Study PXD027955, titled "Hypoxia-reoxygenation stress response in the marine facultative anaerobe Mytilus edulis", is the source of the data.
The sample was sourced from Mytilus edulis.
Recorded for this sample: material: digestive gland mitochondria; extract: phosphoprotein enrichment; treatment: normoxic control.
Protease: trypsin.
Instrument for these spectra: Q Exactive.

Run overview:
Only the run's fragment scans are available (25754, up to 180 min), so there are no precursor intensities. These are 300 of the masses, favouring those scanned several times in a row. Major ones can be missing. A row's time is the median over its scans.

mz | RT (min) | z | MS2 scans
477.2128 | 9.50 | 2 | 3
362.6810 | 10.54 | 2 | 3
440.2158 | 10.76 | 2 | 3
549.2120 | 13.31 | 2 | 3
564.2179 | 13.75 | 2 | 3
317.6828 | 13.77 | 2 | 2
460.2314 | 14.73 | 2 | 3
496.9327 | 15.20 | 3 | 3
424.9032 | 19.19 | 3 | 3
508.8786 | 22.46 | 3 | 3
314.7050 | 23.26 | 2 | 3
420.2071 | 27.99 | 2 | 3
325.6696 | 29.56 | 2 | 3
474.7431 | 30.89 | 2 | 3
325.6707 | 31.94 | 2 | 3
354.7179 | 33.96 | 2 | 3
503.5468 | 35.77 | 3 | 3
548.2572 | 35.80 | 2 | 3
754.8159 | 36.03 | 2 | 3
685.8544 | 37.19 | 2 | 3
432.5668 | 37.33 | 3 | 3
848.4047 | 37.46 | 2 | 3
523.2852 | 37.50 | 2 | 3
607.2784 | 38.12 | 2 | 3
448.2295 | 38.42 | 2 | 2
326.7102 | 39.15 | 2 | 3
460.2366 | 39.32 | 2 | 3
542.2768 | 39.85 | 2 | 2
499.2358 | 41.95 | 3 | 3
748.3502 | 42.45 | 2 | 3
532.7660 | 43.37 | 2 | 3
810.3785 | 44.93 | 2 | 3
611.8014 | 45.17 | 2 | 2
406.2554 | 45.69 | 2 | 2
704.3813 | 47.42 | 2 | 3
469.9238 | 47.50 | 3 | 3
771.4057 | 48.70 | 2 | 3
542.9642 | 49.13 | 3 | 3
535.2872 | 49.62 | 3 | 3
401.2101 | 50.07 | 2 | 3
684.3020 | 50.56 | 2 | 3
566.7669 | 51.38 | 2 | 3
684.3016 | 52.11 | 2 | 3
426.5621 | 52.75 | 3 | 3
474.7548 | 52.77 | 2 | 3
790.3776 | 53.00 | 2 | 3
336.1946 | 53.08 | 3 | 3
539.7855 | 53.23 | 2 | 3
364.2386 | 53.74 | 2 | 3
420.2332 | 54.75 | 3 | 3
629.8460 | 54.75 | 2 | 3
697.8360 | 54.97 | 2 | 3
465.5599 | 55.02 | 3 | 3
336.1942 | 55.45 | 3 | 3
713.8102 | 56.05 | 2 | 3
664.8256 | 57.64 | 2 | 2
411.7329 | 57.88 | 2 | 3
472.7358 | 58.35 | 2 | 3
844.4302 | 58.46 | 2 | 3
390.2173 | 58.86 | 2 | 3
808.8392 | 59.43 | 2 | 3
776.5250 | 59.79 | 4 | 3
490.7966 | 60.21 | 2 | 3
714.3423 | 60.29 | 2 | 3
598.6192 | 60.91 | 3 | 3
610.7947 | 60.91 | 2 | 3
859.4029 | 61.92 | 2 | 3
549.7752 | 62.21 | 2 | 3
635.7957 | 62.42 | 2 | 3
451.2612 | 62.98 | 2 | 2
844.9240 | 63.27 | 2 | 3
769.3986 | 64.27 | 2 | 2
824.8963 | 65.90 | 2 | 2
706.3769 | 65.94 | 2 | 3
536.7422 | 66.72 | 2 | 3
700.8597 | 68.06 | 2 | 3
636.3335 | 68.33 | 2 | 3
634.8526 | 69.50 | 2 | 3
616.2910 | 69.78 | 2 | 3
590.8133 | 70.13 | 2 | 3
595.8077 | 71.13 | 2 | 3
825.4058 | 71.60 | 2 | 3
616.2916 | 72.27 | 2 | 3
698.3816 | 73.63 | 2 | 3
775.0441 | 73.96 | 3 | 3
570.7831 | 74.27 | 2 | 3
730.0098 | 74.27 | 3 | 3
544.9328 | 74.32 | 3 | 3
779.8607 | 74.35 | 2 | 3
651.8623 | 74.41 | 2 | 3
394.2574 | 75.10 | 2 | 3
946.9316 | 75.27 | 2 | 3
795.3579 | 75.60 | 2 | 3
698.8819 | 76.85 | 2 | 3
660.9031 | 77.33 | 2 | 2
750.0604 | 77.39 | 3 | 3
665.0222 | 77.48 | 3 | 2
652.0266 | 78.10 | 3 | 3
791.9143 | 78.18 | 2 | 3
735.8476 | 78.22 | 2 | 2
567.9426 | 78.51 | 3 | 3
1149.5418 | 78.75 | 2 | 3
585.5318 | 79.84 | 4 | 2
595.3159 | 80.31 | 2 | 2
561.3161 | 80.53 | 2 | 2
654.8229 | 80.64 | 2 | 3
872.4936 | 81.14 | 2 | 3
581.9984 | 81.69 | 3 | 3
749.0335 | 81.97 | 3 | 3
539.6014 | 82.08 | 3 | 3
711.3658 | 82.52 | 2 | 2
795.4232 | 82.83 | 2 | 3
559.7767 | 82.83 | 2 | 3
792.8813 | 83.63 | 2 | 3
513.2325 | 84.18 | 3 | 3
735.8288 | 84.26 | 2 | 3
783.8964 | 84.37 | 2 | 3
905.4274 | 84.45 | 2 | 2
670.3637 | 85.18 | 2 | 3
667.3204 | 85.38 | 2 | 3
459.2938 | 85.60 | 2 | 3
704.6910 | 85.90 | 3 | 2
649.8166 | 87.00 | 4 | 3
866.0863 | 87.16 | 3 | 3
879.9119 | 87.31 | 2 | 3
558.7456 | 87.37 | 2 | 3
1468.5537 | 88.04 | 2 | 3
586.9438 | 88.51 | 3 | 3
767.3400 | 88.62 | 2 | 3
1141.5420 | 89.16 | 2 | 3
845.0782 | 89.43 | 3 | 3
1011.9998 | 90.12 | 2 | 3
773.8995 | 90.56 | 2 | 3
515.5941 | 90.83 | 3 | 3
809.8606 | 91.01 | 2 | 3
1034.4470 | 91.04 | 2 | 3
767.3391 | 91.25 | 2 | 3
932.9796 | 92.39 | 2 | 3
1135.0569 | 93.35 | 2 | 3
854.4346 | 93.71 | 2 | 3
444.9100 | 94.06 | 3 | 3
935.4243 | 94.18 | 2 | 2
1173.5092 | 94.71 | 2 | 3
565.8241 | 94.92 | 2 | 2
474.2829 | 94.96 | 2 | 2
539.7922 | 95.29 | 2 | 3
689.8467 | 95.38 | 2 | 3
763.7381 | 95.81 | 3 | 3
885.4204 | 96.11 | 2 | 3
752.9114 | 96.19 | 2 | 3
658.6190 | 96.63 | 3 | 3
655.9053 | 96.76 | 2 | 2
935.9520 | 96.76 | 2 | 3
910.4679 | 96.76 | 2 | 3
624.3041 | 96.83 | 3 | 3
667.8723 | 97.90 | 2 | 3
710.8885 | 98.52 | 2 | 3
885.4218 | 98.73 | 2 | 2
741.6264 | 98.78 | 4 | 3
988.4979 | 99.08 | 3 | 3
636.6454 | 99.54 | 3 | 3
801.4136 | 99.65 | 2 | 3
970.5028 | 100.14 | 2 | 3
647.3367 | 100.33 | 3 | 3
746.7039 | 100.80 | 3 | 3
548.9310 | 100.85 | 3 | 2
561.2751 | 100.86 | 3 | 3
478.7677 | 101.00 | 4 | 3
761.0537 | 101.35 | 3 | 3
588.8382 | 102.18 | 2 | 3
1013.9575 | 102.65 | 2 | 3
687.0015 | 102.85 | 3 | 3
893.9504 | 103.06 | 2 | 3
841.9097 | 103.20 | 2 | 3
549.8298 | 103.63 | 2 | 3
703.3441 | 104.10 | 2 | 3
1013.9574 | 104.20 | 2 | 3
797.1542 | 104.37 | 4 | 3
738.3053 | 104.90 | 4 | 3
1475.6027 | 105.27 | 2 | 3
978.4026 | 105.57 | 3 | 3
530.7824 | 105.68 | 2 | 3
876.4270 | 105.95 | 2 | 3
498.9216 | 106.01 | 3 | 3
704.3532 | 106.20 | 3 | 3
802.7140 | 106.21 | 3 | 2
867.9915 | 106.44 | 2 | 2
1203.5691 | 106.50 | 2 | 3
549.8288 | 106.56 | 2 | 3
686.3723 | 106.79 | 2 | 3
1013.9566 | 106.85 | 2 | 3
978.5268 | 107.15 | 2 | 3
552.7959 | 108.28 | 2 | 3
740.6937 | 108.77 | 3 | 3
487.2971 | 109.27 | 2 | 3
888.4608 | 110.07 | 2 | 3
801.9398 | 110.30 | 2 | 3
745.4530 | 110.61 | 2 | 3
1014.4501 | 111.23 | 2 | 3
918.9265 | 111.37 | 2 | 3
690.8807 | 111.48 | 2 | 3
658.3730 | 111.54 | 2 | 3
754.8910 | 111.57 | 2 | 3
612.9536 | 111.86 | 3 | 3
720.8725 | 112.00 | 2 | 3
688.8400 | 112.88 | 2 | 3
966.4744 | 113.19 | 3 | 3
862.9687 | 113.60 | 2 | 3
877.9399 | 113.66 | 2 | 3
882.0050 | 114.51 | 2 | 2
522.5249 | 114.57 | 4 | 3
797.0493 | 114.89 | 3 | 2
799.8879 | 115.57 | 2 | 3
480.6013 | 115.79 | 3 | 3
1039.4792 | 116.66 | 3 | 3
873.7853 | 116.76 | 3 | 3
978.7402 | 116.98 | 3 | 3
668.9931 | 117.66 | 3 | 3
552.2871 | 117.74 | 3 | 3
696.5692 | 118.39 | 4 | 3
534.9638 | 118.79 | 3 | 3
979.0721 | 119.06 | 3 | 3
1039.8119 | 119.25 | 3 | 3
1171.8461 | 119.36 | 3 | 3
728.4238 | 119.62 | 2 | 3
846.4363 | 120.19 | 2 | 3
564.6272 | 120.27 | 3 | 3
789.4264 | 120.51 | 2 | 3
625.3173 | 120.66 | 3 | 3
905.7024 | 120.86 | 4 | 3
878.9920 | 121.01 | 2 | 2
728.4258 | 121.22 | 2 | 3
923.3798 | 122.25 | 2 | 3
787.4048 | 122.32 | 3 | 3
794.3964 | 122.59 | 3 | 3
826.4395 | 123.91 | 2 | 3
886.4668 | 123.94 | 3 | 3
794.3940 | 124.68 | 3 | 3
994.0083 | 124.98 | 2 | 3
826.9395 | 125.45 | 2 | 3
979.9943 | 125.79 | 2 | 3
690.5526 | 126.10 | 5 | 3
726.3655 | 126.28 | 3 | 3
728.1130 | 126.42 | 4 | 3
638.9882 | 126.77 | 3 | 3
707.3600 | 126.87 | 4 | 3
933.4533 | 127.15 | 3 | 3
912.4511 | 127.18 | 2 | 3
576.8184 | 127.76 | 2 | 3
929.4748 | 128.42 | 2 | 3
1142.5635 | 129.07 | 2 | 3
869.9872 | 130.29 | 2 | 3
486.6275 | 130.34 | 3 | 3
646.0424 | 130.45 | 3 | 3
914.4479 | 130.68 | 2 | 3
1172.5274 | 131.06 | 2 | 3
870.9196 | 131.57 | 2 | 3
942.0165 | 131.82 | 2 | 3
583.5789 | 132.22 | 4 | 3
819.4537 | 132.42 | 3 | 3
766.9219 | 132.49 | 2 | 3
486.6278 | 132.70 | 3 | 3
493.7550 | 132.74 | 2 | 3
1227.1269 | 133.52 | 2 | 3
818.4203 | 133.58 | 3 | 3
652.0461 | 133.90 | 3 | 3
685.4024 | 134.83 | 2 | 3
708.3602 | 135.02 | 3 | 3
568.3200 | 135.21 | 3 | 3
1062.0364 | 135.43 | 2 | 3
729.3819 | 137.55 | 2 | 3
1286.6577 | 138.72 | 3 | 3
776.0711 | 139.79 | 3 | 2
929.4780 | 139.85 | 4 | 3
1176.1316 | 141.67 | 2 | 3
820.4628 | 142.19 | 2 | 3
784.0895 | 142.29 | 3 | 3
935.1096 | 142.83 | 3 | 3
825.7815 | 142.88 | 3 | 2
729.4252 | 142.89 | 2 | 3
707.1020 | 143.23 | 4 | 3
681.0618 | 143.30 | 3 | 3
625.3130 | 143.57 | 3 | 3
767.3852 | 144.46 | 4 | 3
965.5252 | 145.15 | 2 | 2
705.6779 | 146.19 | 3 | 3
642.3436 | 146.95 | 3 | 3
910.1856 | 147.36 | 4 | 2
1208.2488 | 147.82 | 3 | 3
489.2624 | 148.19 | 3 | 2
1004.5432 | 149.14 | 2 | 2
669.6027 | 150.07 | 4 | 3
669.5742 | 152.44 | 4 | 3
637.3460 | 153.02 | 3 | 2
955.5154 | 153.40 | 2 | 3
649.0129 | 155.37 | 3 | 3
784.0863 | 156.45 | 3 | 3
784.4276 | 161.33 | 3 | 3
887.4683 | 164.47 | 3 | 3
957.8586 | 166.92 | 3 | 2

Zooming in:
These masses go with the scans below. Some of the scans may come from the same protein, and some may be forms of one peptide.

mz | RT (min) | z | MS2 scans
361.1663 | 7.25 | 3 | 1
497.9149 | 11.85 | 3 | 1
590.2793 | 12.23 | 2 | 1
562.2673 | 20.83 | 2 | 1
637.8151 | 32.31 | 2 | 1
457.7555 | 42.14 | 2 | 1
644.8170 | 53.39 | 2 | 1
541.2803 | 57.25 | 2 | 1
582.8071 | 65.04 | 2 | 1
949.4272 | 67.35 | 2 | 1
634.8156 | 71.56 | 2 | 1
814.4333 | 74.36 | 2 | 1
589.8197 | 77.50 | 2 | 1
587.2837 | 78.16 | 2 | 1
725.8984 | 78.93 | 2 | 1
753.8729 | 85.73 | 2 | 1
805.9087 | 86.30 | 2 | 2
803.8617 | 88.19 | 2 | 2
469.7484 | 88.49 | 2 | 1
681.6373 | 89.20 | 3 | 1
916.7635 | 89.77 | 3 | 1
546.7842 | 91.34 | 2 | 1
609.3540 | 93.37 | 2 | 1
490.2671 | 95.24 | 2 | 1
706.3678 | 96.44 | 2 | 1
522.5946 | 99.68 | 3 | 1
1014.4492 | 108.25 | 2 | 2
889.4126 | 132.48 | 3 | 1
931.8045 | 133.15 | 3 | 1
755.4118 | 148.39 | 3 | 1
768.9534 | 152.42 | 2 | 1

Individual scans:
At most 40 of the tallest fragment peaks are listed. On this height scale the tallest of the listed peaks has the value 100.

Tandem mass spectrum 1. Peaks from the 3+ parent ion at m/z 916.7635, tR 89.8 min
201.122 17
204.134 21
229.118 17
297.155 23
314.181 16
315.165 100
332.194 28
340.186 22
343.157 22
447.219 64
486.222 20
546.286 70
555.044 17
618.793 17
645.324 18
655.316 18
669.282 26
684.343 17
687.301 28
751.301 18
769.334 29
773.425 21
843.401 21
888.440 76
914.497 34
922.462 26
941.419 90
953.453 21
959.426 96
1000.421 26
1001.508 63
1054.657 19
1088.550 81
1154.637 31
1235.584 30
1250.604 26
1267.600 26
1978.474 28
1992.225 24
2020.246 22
First choice: EAEEGSEKVPLESQM[Oxidation]SLDNIVDQGK (90%)
Protein: Opioid growth factor receptor,Opioid growth factor receptor-like protein 1 (MEDL_47198, A0A8S3TSK0)
Annotation:
int(SL)	201.12
y2	204.13
int(LD)	229.12
y3-H2O	314.18
y3-NH3	315.17
y3	332.19
int(PLE)	340.19
int(LDN)	343.16
y4	447.22
y5	546.29
y7	773.43
y8	888.44
b9-H2O	941.42
b9	959.43
y9	1001.51
y10	1088.55
y11	1235.58

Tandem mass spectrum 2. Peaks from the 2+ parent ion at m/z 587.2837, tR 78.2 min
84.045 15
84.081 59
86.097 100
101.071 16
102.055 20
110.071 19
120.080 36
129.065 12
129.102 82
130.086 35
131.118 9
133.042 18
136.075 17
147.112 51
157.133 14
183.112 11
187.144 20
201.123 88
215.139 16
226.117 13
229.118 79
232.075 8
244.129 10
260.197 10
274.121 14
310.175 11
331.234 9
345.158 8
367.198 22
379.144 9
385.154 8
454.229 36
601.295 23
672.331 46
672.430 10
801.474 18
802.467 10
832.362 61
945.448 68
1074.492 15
First choice: VELC[Carbamidomethyl]AFSGYK (99%)
Protein: Large ribosomal subunit protein eL24 (MEDL_51854, A0A8S3U0X8)
Annotation:
imm(E-H2O)	84.05
imm(K-NH3)	84.08
imm(L/I)	86.10
imm(E)	102.06
imm(F)	120.08
y1-H2O	129.10
y1-NH3	130.09
imm(C(cam))	133.04
imm(Y)	136.08
y1	147.11
a2	201.12
b2	229.12
int(C[Carbamidomethyl]A)	232.08
int(LC[Carbamidomethyl])	274.12
y2	310.18
int(LC[Carbamidomethyl]A)	345.16
y3	367.20
int(C[Carbamidomethyl]AF)	379.14
y4	454.23
y5	601.30
y6	672.33
y7	832.36
y8	945.45
y9	1074.49

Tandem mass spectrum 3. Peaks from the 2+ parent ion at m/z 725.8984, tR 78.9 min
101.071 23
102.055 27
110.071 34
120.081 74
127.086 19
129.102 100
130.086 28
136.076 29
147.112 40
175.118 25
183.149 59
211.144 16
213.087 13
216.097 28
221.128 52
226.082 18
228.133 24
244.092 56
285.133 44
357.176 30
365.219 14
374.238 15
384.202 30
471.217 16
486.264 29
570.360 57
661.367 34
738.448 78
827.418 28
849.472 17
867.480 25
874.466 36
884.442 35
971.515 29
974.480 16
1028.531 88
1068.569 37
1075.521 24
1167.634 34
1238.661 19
First choice: NELNIEPAPVLNK (99%)
Protein: Ubiquinone biosynthesis protein COQ4 homolog, mitochondrial (MEDL_19381, A0A8S3R9T7)
Annotation:
imm(E)	102.06
y1-H2O	129.10
y1-NH3	130.09
y1	147.11
a2	216.10
b2-H2O	226.08
b2	244.09
b3	357.18
int(PAPV)	365.22
y3	374.24
b4	471.22
y5	570.36
y7	738.45
y8-H2O	849.47
Probably co-isolated: FHVAIGPISEPER (2+), giving y1 175.12, b2 285.13, b3 384.20, y7 827.42, y8 884.44, y10 1068.57, y11 1167.63

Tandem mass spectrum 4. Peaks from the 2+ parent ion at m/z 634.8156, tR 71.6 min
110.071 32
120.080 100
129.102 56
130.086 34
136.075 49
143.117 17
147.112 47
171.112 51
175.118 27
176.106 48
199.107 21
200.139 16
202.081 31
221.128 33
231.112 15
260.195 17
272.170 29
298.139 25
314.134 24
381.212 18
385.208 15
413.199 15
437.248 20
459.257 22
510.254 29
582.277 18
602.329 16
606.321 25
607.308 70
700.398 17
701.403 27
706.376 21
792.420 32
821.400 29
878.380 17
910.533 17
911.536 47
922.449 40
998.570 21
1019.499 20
First choice: SNFQSVFGPSAK (90%)
Protein: GPR158 (MEDL_44180, A0A8S3TJS3)
Annotation:
imm(F)	120.08
y1-H2O	129.10
y1-NH3	130.09
y1	147.11
y2-H2O	200.14
b2	202.08
y4-NH3	385.21
y5	459.26
y6	606.32
y8	792.42

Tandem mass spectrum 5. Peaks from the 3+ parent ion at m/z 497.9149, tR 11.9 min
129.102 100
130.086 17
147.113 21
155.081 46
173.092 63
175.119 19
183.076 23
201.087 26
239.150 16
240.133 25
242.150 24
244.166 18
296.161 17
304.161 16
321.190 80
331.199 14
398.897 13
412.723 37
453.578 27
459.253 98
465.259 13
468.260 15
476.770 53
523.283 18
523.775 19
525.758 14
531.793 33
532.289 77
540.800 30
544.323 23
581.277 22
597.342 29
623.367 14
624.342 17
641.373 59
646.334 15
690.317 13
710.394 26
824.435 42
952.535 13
First choice: EALQKNS[Phospho]PGRSPK (98%)
Protein: Translocon-associated protein subunit alpha (MEDL_60177, A0A8S3V1R7)
Annotation:
y1-H2O	129.10
y1-NH3	130.09
y1	147.11
int(PG)	155.08
a2	173.09
b2-H2O	183.08
b2	201.09
int(LQ)	242.15
y2	244.17
b3-H2O	296.16
y6++	321.19
y3	331.20
y8-H3PO4++	412.72
parent-H3PO4+++	465.26
y9-H3PO4++	476.77
y9++	525.76
b10-H3PO4++	532.29
y10-H3PO4++	540.80
y5	544.32
b10++	581.28
y11-H3PO4++	597.34
y6-H2O	623.37
y6-NH3	624.34
y6	641.37
y11++	646.33
y7-H3PO4	710.39
y8-H3PO4	824.44
y9-H3PO4	952.54

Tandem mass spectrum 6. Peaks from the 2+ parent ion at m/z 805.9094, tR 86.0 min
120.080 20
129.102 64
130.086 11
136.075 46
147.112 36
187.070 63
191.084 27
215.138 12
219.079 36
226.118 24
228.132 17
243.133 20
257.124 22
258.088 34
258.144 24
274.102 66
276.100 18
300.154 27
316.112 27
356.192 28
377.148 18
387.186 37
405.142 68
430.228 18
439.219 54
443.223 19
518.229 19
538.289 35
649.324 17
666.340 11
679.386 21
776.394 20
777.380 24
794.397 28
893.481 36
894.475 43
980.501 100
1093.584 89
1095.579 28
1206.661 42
First choice: MSGEILSVQQVYEK (99%)
Protein: 60S ribosomal protein L18a (MEDL_65605, A0A8S3V934)
Annotation:
y1-H2O	129.10
y1-NH3	130.09
imm(Y)	136.08
y1	147.11
int(GE)	187.07
a2	191.08
int(EI-CO)	215.14
b2	219.08
int(VQ)	228.13
int(EI)	243.13
int(QQ)	257.12
b3-H2O	258.09
y2-H2O	258.14
int(SGE)	274.10
b3	276.10
int(GEI)	300.15
int(VQQ)	356.19
a4	377.15
int(SGEI)	387.19
b4	405.14
y3	439.22
int(SVQQ)	443.22
b5	518.23
y4	538.29
y5-NH3	649.32
y5	666.34
y6-H2O	776.39
y6-NH3	777.38
y6	794.40
y7	893.48
y8	980.50
y9	1093.58
y10	1206.66

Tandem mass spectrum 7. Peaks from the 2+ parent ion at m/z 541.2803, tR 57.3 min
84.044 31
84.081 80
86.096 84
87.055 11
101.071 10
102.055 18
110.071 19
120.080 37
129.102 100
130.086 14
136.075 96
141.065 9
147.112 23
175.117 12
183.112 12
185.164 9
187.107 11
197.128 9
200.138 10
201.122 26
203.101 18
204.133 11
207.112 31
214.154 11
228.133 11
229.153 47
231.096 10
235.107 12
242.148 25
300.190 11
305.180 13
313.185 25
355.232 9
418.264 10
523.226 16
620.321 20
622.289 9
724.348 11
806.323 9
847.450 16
First choice: YANISDIGTK (99%)
Protein: DNAH (MEDL_44678, A0A8S3TE41)
Annotation:
imm(K-NH3)	84.08
imm(L/I)	86.10
imm(N)	87.06
y1-H2O	129.10
y1-NH3	130.09
imm(Y)	136.08
y1	147.11
a2	207.11
b2	235.11
y3	305.18
y4	418.26
y6	620.32
y8	847.45

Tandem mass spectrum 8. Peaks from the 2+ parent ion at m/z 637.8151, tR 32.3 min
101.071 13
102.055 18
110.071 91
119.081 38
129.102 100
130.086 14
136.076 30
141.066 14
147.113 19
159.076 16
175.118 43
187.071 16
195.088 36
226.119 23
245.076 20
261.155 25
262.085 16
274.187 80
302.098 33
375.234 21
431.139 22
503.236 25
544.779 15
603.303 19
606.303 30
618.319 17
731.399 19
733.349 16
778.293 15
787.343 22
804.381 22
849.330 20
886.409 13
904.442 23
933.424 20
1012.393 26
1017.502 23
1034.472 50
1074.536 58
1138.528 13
First choice: ADDELKDVQNK (99%)
Protein: STIM2 (MEDL_51879, A0A8S3U2D4)
Annotation:
imm(Q)	101.07
imm(E)	102.06
y1-H2O	129.10
y1-NH3	130.09
y1	147.11
a2	159.08
b2	187.07
y2	261.16
b3	302.10
b4	431.14
y9++	544.78
y5	603.30
y6	731.40
b7	787.34
b8	886.41

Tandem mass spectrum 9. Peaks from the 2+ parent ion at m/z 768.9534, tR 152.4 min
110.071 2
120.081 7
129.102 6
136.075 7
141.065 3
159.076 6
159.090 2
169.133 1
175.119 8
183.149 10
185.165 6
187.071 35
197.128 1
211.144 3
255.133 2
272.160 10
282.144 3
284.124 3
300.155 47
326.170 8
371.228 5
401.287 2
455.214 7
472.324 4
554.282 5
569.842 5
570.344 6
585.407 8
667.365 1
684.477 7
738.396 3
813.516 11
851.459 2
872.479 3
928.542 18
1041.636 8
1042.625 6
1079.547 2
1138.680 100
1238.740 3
First choice: GELVPLDEVLALLR (99%)
Protein: adenylate kinase (MEDL_5141, A0A8S3Q6C8)
Annotation:
a2	159.08
int(VP-CO)	169.13
y1	175.12
int(PL-CO)	183.15
b2	187.07
int(VP)	197.13
int(PL)	211.14
a3	272.16
b3-H2O	282.14
b3	300.16
int(PLD)	326.17
y3	401.29
int(PLDE)	455.21
y4	472.32
int(PLDEV)	554.28
y10++	569.84
y10++ iso1	570.34
y5	585.41
int(PLDEVL)	667.37
y6	684.48
y7	813.52
y8	928.54
y9	1041.64
y10	1138.68

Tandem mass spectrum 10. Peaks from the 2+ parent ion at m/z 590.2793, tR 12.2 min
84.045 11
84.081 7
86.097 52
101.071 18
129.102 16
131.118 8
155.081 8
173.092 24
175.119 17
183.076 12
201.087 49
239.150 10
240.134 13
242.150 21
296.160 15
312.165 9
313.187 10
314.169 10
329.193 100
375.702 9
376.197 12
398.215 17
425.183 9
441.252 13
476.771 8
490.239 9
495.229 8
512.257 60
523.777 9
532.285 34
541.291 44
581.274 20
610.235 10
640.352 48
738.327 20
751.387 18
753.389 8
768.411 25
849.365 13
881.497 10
Against scan 5, the neutral mass is about 312.18 Da lighter. Recurring here: scan 5's b2. Shifted by that mass, divided by the ion's charge: scan 5's y6 to 329.19 (y3 here), y11++ to 490.24 (y8++ here).
First choice: EALQKNS[Phospho]PGR (99%)
Protein: Translocon-associated protein subunit alpha (MEDL_60177, A0A8S3V1R7)
Annotation:
imm(E-H2O)	84.05
imm(K-NH3)	84.08
imm(L/I)	86.10
imm(Q)	101.07
int(PG)	155.08
a2	173.09
y1	175.12
b2-H2O	183.08
b2	201.09
int(LQ)	242.15
b3-H2O	296.16
y3-NH3	312.17
int(ALQ)	313.19
b3	314.17
y3	329.19
y4-H3PO4	398.22
y7-NH3++	425.18
y8-H3PO4++	441.25
y9-H3PO4++	476.77
y8++	490.24
y5-H3PO4	512.26
parent-H3PO4++	541.29
parent-H2O++	581.27
y5	610.24
y6-H3PO4	640.35
y6	738.33
b7-H3PO4	753.39
y7-H3PO4	768.41
y7-NH3	849.37
y8-H3PO4	881.50

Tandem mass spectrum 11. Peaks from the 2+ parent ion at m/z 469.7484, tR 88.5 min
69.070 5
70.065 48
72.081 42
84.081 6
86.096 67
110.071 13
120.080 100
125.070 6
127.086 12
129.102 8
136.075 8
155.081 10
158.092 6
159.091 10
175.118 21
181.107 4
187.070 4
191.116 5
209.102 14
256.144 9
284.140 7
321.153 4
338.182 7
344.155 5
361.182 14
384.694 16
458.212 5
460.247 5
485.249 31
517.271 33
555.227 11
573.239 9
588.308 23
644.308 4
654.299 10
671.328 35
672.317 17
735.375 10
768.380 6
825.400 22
First choice: IGPWFYR (99%)
Protein: Prostaglandin E synthase 2 (MEDL_3533, A0A8S3Q231)
Annotation:
imm(P)	70.07
imm(L/I)	86.10
imm(F)	120.08
int(GP-CO)	127.09
imm(Y)	136.08
int(GP)	155.08
y1-NH3	158.09
imm(W)	159.09
y1	175.12
int(PW-CO)	256.14
int(PW)	284.14
y2-NH3	321.15
y2	338.18
y5++	384.69
y3	485.25
y4-NH3	654.30
y4	671.33
y5	768.38
y6	825.40

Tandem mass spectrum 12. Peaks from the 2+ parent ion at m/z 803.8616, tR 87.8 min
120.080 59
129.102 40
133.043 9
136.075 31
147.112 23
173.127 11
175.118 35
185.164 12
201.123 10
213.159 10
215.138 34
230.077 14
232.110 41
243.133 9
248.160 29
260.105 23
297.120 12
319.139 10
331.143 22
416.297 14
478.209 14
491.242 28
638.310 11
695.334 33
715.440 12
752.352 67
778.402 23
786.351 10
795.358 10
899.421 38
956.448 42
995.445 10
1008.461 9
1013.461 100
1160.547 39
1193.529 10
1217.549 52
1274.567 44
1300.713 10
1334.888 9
First choice: GSSTGGFGGFGGFGGETK (99%)
Protein: CFAP44 (MEDL_50298, A0A8S3U6V3)
Annotation:
imm(F)	120.08
y1-H2O	129.10
y1	147.11
y2	248.16
int(GGFG)	319.14
y5	491.24
y6	638.31
y7	695.33
y8	752.35
y9	899.42
y10	956.45
y11-H2O	995.45
y11	1013.46
y13	1217.55
y14	1274.57

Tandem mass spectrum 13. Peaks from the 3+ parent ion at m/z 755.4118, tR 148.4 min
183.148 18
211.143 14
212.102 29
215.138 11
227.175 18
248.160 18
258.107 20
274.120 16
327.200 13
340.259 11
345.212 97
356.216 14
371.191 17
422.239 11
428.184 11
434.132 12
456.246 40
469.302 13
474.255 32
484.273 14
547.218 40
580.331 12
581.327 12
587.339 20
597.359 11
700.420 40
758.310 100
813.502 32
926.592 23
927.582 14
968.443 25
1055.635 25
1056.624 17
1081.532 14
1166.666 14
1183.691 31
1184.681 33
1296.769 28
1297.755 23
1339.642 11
First choice: LC[Carbamidomethyl]SDAPNPLIQEILLLEPTK (99%)
Protein: Peroxisomal biogenesis factor 3 (MEDL_11337, A0A8S3QI41)
Annotation:
int(PL-CO)	183.15
int(PL)	211.14
int(PN)	212.10
int(LI)	227.18
y2	248.16
int(QE)	258.11
b2	274.12
y3-H2O	327.20
int(ILL)	340.26
y3	345.21
int(EIL)	356.22
int(IQE)	371.19
int(PNPL)	422.24
int(C[Carbamidomethyl]SDA)	434.13
y4-H2O	456.25
int(EILL)	469.30
y4	474.26
int(LIQE)	484.27
b5	547.22
int(PLIQE)	581.33
y5	587.34
y6	700.42
b7	758.31
y7	813.50
y8	926.59
b9	968.44
y9	1055.64
b10	1081.53
y10-NH3	1166.67
y10	1183.69
y11	1296.77

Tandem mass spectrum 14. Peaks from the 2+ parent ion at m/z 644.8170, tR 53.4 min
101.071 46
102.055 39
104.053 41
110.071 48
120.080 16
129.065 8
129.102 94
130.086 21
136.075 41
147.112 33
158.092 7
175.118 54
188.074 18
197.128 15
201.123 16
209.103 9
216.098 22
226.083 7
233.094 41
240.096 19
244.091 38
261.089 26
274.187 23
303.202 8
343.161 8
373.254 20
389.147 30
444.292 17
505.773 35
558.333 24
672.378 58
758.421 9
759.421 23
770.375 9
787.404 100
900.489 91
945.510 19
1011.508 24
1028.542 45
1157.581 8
First choice: MEQLDNNAVVR (50%); alternatively MEQIDNNAVVR (50%)
Protein: Ig-like domain-containing protein (MEDL_67674, A0A8S3VQH2)
Annotation, assuming the first:
imm(Q)	101.07
imm(E)	102.06
imm(M)	104.05
y1-NH3	158.09
y1	175.12
a2	233.09
b2	261.09
y2	274.19
int(LDN)	343.16
y3	373.25
b3	389.15
y4	444.29
y9-H2O++	505.77
y5	558.33
y6	672.38
y7-NH3	770.38
y7	787.40
y8	900.49
y9-NH3	1011.51
y9	1028.54
y10	1157.58

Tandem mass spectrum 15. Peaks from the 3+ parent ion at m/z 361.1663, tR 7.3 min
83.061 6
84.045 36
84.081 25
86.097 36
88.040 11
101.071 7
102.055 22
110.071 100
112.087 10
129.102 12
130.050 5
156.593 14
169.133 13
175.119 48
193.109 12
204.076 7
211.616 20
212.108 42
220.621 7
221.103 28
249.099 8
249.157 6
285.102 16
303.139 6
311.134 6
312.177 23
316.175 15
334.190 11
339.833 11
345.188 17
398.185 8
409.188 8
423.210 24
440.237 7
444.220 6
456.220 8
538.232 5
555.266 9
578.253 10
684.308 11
First choice: HM[Oxidation]LEDQHR (99%)
Protein: Peroxisomal biogenesis factor 3 (MEDL_11337, A0A8S3QI41)
Annotation:
imm(E-H2O)	84.05
imm(L/I)	86.10
imm(D)	88.04
imm(Q)	101.07
imm(E)	102.06
imm(H)	110.07
imm(R-NH3)	112.09
y2++	156.59
y1	175.12
y3-NH3++	212.11
y3++	220.62
b2-CH4SO	221.10
b2	285.10
y2	312.18
b3-CH4SO	334.19
parent-CH4SO+++	339.83
b3	398.19
y3-NH3	423.21
y3	440.24
y4-NH3	538.23
y4	555.27
b5-CH4SO	578.25
y5	684.31

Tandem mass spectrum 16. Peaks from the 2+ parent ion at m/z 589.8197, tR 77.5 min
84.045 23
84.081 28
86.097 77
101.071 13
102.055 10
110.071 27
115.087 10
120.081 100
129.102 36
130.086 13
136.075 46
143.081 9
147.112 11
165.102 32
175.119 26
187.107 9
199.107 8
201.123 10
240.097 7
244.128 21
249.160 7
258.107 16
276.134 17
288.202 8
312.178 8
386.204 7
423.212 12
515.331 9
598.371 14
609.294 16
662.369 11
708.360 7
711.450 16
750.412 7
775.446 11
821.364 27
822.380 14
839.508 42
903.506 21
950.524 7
First choice: FQQLM[Oxidation]NILR (99%)
Protein: K Homology domain-containing protein (MEDL_6202, A0A8S3Q657)
Annotation:
imm(Q-NH3)	84.05
imm(L/I)	86.10
imm(Q)	101.07
imm(F)	120.08
y1	175.12
b2	276.13
y2	288.20
y4	515.33
y5	662.37
y6-CH4SO	711.45
y6	775.45
y7-CH4SO	839.51
y7	903.51

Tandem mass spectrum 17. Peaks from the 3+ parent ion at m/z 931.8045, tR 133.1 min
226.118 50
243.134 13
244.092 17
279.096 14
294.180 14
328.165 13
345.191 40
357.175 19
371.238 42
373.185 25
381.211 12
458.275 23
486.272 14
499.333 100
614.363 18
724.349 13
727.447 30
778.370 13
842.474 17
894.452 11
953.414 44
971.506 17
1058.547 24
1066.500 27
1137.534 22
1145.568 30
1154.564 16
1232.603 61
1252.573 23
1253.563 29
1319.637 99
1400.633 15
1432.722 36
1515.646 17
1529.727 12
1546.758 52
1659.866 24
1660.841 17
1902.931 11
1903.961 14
First choice: GPAFIEYIDQLNLSSSSEDIDKPVR (99%)
Protein: ERF3 (MEDL_60514, A0A8S3URJ0)
Annotation:
b3	226.12
int(IE)	243.13
int(DQ)	244.09
a4	345.19
int(IDQ)	357.18
y3	371.24
b4	373.19
a5	458.28
b5	486.27
y4	499.33
y5	614.36
y6	727.45
b7	778.37
y7	842.47
y16++	894.45
y8	971.51
y9	1058.55
y10	1145.57
y20++	1154.56
y11	1232.60
y12	1319.64
y13	1432.72
y14-NH3	1529.73
y14	1546.76
y15	1659.87
y17	1902.93

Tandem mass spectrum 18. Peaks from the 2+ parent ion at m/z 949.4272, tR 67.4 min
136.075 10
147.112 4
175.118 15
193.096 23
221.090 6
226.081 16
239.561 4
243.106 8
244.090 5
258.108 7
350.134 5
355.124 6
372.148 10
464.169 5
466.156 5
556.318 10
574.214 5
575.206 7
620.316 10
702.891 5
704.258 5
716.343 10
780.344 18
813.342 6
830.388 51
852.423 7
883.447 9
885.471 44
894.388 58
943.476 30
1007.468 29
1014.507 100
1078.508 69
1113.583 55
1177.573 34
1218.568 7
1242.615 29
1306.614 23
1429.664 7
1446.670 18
First choice: GYENQEVALNC[Carbamidomethyl]GQM[Oxidation]LR (99%)
Protein: CAB39 (MEDL_61251, A0A8S3UV17)
Annotation:
imm(Y)	136.08
y1	175.12
a2	193.10
b2	221.09
int(EN-H2O)	226.08
int(NQ)	243.11
int(EN)	244.09
int(QE)	258.11
b3	350.13
int(ENQ)	372.15
b4	464.17
y5-CH4SO	556.32
b5-NH3	575.21
y5	620.32
y6-CH4SO	716.34
y6	780.34
y7-CH4SO	830.39
y7	894.39
y8-CH4SO	943.48
y8	1007.47
y9-CH4SO	1014.51
y9	1078.51
y10-CH4SO	1113.58
y10	1177.57
y11-CH4SO	1242.62
y11	1306.61

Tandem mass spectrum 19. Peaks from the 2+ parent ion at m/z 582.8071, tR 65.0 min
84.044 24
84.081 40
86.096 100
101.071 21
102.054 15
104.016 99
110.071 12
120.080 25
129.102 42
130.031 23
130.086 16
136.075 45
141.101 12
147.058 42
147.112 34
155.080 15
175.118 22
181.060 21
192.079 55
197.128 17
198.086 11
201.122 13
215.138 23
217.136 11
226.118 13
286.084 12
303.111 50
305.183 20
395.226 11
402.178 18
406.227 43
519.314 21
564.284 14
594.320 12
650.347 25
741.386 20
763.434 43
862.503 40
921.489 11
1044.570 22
First choice: C[Propionamide]QVLMITGTK (65%)
Protein: NDRG1 (MEDL_17547, A0A8S3R4N5), if the peptide is right
Annotation:
imm(Q-NH3)	84.04
imm(K-NH3)	84.08
imm(L/I)	86.10
imm(Q)	101.07
y1-H2O	129.10
y1-NH3	130.09
a1	147.06
y1	147.11
int(IT-H2O)	197.13
int(IT)	215.14
b2-NH3	286.08
b2	303.11
y3	305.18
b3	402.18
y4	406.23
y5	519.31
y6	650.35
y7	763.43
y8	862.50

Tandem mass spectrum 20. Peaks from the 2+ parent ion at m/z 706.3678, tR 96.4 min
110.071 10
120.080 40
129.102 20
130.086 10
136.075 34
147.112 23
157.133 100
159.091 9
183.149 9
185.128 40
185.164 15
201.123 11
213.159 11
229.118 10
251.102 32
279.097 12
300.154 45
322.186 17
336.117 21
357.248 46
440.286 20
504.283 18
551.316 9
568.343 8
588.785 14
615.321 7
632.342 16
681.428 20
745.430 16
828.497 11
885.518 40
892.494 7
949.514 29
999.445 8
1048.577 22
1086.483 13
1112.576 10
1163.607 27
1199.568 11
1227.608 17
First choice: LVLSGGEGYVDFR (60%)
Protein: SPAG9 (MEDL_18120, A0A8S3R385), if the peptide is right
Annotation:
imm(F)	120.08
imm(Y)	136.08
a2	185.16
b2	213.16
y2	322.19
y9	999.45
y10	1086.48
y11	1199.57

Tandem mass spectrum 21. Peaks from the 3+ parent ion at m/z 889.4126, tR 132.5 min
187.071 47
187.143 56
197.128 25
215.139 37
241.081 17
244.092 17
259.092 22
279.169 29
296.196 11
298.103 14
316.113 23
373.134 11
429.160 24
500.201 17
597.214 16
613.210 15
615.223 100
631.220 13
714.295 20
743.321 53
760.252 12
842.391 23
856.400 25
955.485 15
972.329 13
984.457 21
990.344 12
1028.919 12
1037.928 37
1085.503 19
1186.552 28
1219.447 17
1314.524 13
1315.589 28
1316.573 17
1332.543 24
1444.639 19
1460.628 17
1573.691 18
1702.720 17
First choice: GEGEEEEETTQLKPSEDADVITLF (90%)
Protein: Translocon-associated protein subunit alpha (MEDL_60177, A0A8S3V1R7)
Annotation:
b2	187.07
b3	244.09
y2	279.17
int(EGE-H2O)	298.10
int(EGE)	316.11
b4	373.13
int(PSED)	429.16
b6-H2O	613.21
int(PSEDAD)	615.22
b6	631.22
b7	760.25
b9-H2O	972.33
b9	990.34
b19-H2O++	1028.92
b19++	1037.93
b11	1219.45
b12-H2O	1314.52
b12	1332.54
b13	1460.63

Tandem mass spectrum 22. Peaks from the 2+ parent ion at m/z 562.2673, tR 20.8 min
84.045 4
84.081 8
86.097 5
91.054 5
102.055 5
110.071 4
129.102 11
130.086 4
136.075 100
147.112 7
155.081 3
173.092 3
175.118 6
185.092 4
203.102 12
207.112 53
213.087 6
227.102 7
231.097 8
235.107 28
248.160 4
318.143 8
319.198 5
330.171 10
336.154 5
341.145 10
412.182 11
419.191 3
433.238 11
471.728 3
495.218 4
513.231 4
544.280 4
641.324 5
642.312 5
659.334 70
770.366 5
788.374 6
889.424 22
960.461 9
First choice: no reliable match

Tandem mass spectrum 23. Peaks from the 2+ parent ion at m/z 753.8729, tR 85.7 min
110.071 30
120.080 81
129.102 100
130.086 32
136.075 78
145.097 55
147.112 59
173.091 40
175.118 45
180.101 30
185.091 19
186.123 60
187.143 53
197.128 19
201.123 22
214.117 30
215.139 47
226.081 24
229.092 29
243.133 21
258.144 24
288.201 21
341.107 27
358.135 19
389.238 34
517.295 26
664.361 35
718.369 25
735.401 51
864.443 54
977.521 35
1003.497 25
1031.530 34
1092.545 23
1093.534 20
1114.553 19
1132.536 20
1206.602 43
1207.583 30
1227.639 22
First choice: TAQNDLEAFQLEK (99%)
Protein: CFAP44 (MEDL_50298, A0A8S3U6V3)
Annotation:
imm(F)	120.08
y1-H2O	129.10
y1-NH3	130.09
a2	145.10
y1	147.11
b2	173.09
int(LE-CO)	215.14
int(LE)	243.13
y2-H2O	258.14
int(QND)	358.14
y3	389.24
y4	517.30
y5	664.36
y6-NH3	718.37
y6	735.40
y7	864.44
y8	977.52
y9	1092.55
y10	1206.60

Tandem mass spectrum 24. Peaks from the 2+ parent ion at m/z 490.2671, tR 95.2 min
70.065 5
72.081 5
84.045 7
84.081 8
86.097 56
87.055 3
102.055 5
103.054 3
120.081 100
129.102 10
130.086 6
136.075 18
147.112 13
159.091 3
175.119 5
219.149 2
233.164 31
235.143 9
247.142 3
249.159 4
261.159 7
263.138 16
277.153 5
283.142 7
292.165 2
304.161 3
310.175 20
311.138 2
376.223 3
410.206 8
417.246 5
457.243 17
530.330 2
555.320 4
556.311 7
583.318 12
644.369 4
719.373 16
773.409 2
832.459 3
First choice: FLYVFYK (99%)
Protein: K Homology domain-containing protein (MEDL_6202, A0A8S3Q657)
Annotation:
imm(V)	72.08
imm(K-NH3)	84.08
imm(L/I)	86.10
imm(F)	120.08
y1-H2O	129.10
y1-NH3	130.09
imm(Y)	136.08
y1	147.11
int(VF-CO)	219.15
a2	233.16
int(YV-CO)	235.14
int(VF)	247.14
int(LY-CO)	249.16
b2	261.16
int(YV)	263.14
int(LY)	277.15
int(FY-CO)	283.14
y2-H2O	292.17
y2	310.18
int(FY)	311.14
int(LYV)	376.22
int(YVF)	410.21
y3	457.24
y4	556.31
y5	719.37
y6	832.46

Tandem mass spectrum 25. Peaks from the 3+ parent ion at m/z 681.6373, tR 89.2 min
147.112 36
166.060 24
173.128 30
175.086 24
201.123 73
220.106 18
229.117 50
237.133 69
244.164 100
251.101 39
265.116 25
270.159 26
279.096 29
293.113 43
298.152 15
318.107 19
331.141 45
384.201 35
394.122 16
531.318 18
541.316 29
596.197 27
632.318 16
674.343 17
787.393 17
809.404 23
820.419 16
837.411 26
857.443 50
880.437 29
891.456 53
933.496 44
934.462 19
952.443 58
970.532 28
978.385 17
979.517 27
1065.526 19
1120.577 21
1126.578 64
First choice: VEM[Oxidation]GTQNSDIDYDW[Oxidation]IPK (40%)
Protein: Translocon-associated protein subunit alpha (MEDL_60177, A0A8S3V1R7), if the peptide is right
Annotation:
y1	147.11
a2	201.12
b2	229.12
y2	244.16
int(DYD)	394.12
int(DYDW[Oxidation])	596.20
y5	674.34
y6	837.41
y7	952.44
b9	978.39
y8	1065.53

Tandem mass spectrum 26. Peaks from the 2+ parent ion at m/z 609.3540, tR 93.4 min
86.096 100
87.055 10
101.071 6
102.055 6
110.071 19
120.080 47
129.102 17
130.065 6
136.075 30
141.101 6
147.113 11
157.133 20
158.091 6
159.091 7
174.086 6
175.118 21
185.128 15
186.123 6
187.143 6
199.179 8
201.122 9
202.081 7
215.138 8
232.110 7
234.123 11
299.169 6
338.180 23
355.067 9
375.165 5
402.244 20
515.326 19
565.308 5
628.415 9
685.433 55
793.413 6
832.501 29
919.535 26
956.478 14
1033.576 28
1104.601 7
First choice: LANSFGLLGVAR (99%)
Protein: SLC16A14 (MEDL_10389, A0A8S3QJI9)
Annotation:
imm(L/I)	86.10
imm(N)	87.06
imm(F)	120.08
a2	157.13
y1-NH3	158.09
int(NS-CO)	174.09
y1	175.12
b2	185.13
int(NS)	202.08
b3	299.17
y4	402.24
y5	515.33
y6	628.42
y7	685.43
y8	832.50
y9	919.54
y10	1033.58
y11	1104.60

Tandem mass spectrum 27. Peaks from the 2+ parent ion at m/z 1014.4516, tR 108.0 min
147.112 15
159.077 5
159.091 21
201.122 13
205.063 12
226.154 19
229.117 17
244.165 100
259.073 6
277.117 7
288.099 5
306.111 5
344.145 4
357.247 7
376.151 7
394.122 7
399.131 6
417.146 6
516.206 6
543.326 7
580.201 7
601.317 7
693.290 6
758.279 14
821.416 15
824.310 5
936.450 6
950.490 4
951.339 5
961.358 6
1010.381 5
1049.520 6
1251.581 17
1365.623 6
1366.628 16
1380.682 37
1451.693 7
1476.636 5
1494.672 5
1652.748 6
First choice: VEM[Oxidation]GTQN[Deamidated]SDIDYDWIPK (75%); alternatively VEM[Oxidation]GTQ[Deamidated]NSDIDYDWIPK (25%)
Protein: Translocon-associated protein subunit alpha (MEDL_60177, A0A8S3V1R7)
Annotation, assuming the first:
y1	147.11
int(GT)	159.08
imm(W)	159.09
a2	201.12
int(M[Oxidation]G)	205.06
y2-H2O	226.15
b2	229.12
y2	244.17
int(M[Oxidation]GT-H2O)	288.10
int(M[Oxidation]GT)	306.11
int(DID)	344.15
y3	357.25
b3	376.15
int(DYD)	394.12
b5-H2O	516.21
y4	543.33
int(DYDW)	580.20
y6	821.42
y7	936.45
b9-H2O	961.36
y8	1049.52
y10	1251.58
y11	1366.63
y12-H2O	1476.64
y12	1494.67
y14	1652.75

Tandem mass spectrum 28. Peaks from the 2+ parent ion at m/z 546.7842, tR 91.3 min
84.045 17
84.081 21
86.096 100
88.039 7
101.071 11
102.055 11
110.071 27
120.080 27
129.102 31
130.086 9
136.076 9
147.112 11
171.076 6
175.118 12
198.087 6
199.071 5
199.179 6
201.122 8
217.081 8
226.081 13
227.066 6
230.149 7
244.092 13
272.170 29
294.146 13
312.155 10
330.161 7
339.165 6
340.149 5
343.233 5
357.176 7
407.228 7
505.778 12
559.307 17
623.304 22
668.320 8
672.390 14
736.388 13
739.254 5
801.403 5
First choice: QDILSELM[Oxidation]K (99%)
Protein: CAB39 (MEDL_61251, A0A8S3UV17)
Annotation:
imm(E-H2O)	84.05
imm(K-NH3)	84.08
imm(L/I)	86.10
imm(D)	88.04
a1	101.07
imm(E)	102.06
y1-H2O	129.10
y1-NH3	130.09
y1	147.11
int(SE-H2O)	199.07
int(LS)	201.12
int(SE)	217.08
b2-H2O	226.08
b2-NH3	227.07
y2-CH4SO	230.15
b2	244.09
y2	294.15
y5++	312.16
int(LSE)	330.16
b3-H2O	339.17
b3-NH3	340.15
y3-CH4SO	343.23
b3	357.18
y3	407.23
y5-CH4SO	559.31
y5	623.30
b6-H2O	668.32
y6-CH4SO	672.39
y6	736.39

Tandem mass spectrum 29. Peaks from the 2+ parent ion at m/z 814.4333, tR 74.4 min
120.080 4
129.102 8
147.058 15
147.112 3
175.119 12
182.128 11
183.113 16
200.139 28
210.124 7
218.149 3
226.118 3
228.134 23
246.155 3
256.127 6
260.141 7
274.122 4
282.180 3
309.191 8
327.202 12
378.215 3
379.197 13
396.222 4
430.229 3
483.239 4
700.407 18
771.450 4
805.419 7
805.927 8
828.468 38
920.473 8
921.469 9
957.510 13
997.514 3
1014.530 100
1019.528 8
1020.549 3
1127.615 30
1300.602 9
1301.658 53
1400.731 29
First choice: QVVC[Propionamide]IGEGAGANIVAR (90%)
Protein: NDRG1 (MEDL_17547, A0A8S3R4N5)
Annotation:
y1	175.12
a2	200.14
b2-H2O	210.12
b2	228.13
y2	246.16
int(VC[Propionamide])	274.12
b3-H2O	309.19
b3	327.20
b4-H2O	483.24
y7	700.41
y8	771.45
parent-H2O++	805.42
parent-H2O++ iso1	805.93
y9	828.47
y10	957.51
y11	1014.53
y12	1127.62
y13	1301.66
y14	1400.73

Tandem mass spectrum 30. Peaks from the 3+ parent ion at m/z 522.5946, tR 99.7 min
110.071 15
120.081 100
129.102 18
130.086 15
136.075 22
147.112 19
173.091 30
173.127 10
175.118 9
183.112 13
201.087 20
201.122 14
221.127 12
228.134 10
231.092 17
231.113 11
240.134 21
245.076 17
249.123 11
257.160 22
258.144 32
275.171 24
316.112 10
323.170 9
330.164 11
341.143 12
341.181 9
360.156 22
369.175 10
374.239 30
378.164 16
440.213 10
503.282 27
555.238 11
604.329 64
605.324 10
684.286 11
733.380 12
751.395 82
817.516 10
First choice: AEGTVDEIFTEVQK (99%)
Protein: adenylate kinase (MEDL_5141, A0A8S3Q6C8)
Annotation:
imm(F)	120.08
y1-H2O	129.10
y1-NH3	130.09
y1	147.11
a2	173.09
int(TV-CO)	173.13
int(TV-H2O)	183.11
b2	201.09
int(TV)	201.12
int(FT-CO)	221.13
int(VQ)	228.13
int(FT-H2O)	231.11
int(DE)	245.08
int(FT)	249.12
y2-H2O	257.16
y2-NH3	258.14
y2	275.17
int(TEV)	330.16
b4-H2O	341.14
int(FTE-H2O)	360.16
y3	374.24
int(FTE)	378.16
b5-H2O	440.21
y4	503.28
b6-H2O	555.24
y5	604.33
b7-H2O	684.29
y6-H2O	733.38
y6	751.40

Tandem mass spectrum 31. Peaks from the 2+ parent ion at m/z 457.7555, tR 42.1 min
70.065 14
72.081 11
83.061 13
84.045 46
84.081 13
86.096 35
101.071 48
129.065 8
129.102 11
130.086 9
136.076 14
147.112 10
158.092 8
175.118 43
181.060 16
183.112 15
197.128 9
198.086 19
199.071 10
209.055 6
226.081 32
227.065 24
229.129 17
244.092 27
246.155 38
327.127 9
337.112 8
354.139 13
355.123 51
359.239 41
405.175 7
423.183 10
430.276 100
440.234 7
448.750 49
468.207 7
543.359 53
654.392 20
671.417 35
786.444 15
First choice: QDQLAIAR (99%)
Protein: ERF3 (MEDL_60514, A0A8S3URJ0)
Annotation:
imm(Q-NH3)	84.05
imm(L/I)	86.10
a1	101.07
y1-NH3	158.09
y1	175.12
b2-H2O	226.08
b2-NH3	227.07
y2-NH3	229.13
b2	244.09
y2	246.16
b3-H2O	354.14
b3-NH3	355.12
y3	359.24
y4	430.28
parent-H2O++	448.75
b4-NH3	468.21
y5	543.36
y6-NH3	654.39
y6	671.42
y7	786.44

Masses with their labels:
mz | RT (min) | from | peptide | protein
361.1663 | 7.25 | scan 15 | HM[Oxidation]LEDQHR | Peroxisomal biogenesis factor 3 (A0A8S3QI41)
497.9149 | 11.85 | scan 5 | EALQKNS[Phospho]PGRSPK | Translocon-associated protein subunit alpha (A0A8S3V1R7)
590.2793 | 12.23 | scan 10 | EALQKNS[Phospho]PGR | Translocon-associated protein subunit alpha (A0A8S3V1R7)
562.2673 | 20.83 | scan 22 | not assigned | -
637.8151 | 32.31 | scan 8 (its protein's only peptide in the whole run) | ADDELKDVQNK | STIM2 (A0A8S3U2D4) (rests on one peptide)
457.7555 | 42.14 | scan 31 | QDQLAIAR | ERF3 (A0A8S3URJ0)
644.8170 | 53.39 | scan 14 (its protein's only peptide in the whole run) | MEQLDNNAVVR (I or L uncertain) | Ig-like domain-containing protein (A0A8S3VQH2) (rests on one peptide)
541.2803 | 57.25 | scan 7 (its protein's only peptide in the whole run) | YANISDIGTK | DNAH (A0A8S3TE41) (rests on one peptide)
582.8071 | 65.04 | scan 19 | C[Propionamide]QVLMITGTK (uncertain) | NDRG1 (A0A8S3R4N5), if the peptide is right
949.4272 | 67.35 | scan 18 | GYENQEVALNC[Carbamidomethyl]GQM[Oxidation]LR | CAB39 (A0A8S3UV17)
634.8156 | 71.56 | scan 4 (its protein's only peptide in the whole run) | SNFQSVFGPSAK | GPR158 (A0A8S3TJS3) (rests on one peptide)
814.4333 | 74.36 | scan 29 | QVVC[Propionamide]IGEGAGANIVAR | NDRG1 (A0A8S3R4N5)
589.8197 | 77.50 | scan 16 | FQQLM[Oxidation]NILR | K Homology domain-containing protein (A0A8S3Q657)
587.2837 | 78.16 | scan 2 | VELC[Carbamidomethyl]AFSGYK | Large ribosomal subunit protein eL24 (A0A8S3U0X8)
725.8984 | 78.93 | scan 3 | NELNIEPAPVLNK | Ubiquinone biosynthesis protein COQ4 homolog, mitochondrial (A0A8S3R9T7)
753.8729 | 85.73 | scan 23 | TAQNDLEAFQLEK | CFAP44 (A0A8S3U6V3)
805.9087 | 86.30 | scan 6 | MSGEILSVQQVYEK | 60S ribosomal protein L18a (A0A8S3V934)
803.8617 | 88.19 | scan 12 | GSSTGGFGGFGGFGGETK | CFAP44 (A0A8S3U6V3)
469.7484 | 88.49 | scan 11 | IGPWFYR | Prostaglandin E synthase 2 (A0A8S3Q231)
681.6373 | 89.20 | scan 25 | VEM[Oxidation]GTQNSDIDYDW[Oxidation]IPK (only a guess) | Translocon-associated protein subunit alpha (A0A8S3V1R7), if the peptide is right
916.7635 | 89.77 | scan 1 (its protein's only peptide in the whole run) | EAEEGSEKVPLESQM[Oxidation]SLDNIVDQGK | Opioid growth factor receptor,Opioid growth factor receptor-like protein 1 (A0A8S3TSK0) (rests on one peptide)
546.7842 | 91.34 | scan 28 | QDILSELM[Oxidation]K | CAB39 (A0A8S3UV17)
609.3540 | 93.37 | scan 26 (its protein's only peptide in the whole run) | LANSFGLLGVAR | SLC16A14 (A0A8S3QJI9) (rests on one peptide)
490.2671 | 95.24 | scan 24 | FLYVFYK | K Homology domain-containing protein (A0A8S3Q657)
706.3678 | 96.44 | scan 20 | LVLSGGEGYVDFR (uncertain) | SPAG9 (A0A8S3R385), if the peptide is right
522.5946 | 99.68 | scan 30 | AEGTVDEIFTEVQK | adenylate kinase (A0A8S3Q6C8)
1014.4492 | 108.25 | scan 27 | VEM[Oxidation]GTQN[Deamidated]SDIDYDWIPK (site uncertain) | Translocon-associated protein subunit alpha (A0A8S3V1R7)
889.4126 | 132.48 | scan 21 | GEGEEEEETTQLKPSEDADVITLF | Translocon-associated protein subunit alpha (A0A8S3V1R7)
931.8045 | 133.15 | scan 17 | GPAFIEYIDQLNLSSSSEDIDKPVR | ERF3 (A0A8S3URJ0)
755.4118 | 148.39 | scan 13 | LC[Carbamidomethyl]SDAPNPLIQEILLLEPTK | Peroxisomal biogenesis factor 3 (A0A8S3QI41)
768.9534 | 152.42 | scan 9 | GELVPLDEVLALLR | adenylate kinase (A0A8S3Q6C8)

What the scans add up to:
- Scans 5, 10, 21 and 27: 4 peptides of Translocon-associated protein subunit alpha (MEDL_60177, A0A8S3V1R7). These scans cover residues 49-72 and 230-259 of its 276 residues. Scan 25 may belong here too.
- Scans 9 and 30: 2 peptides of adenylate kinase (MEDL_5141, A0A8S3Q6C8). These scans cover residues 322-335 and 432-445 of its 452 residues.
- Scans 12 and 23: 2 peptides of CFAP44 (MEDL_50298, A0A8S3U6V3). These scans cover residues 989-1006 and 1283-1295 of its 1544 residues.
- Scans 13 and 15: 2 peptides of Peroxisomal biogenesis factor 3 (MEDL_11337, A0A8S3QI41). These scans cover residues 294-301 and 325-344 of its 364 residues.
- Scans 16 and 24: 2 peptides of K Homology domain-containing protein (MEDL_6202, A0A8S3Q657). These scans cover residues 23-31 and 133-139 of its 310 residues.
- Scans 17 and 31: 2 peptides of ERF3 (MEDL_60514, A0A8S3URJ0). These scans cover residues 368-392 and 538-545 of its 586 residues.
- Scans 18 and 28: 2 peptides of CAB39 (MEDL_61251, A0A8S3UV17). These scans cover residues 123-147 of its 338 residues.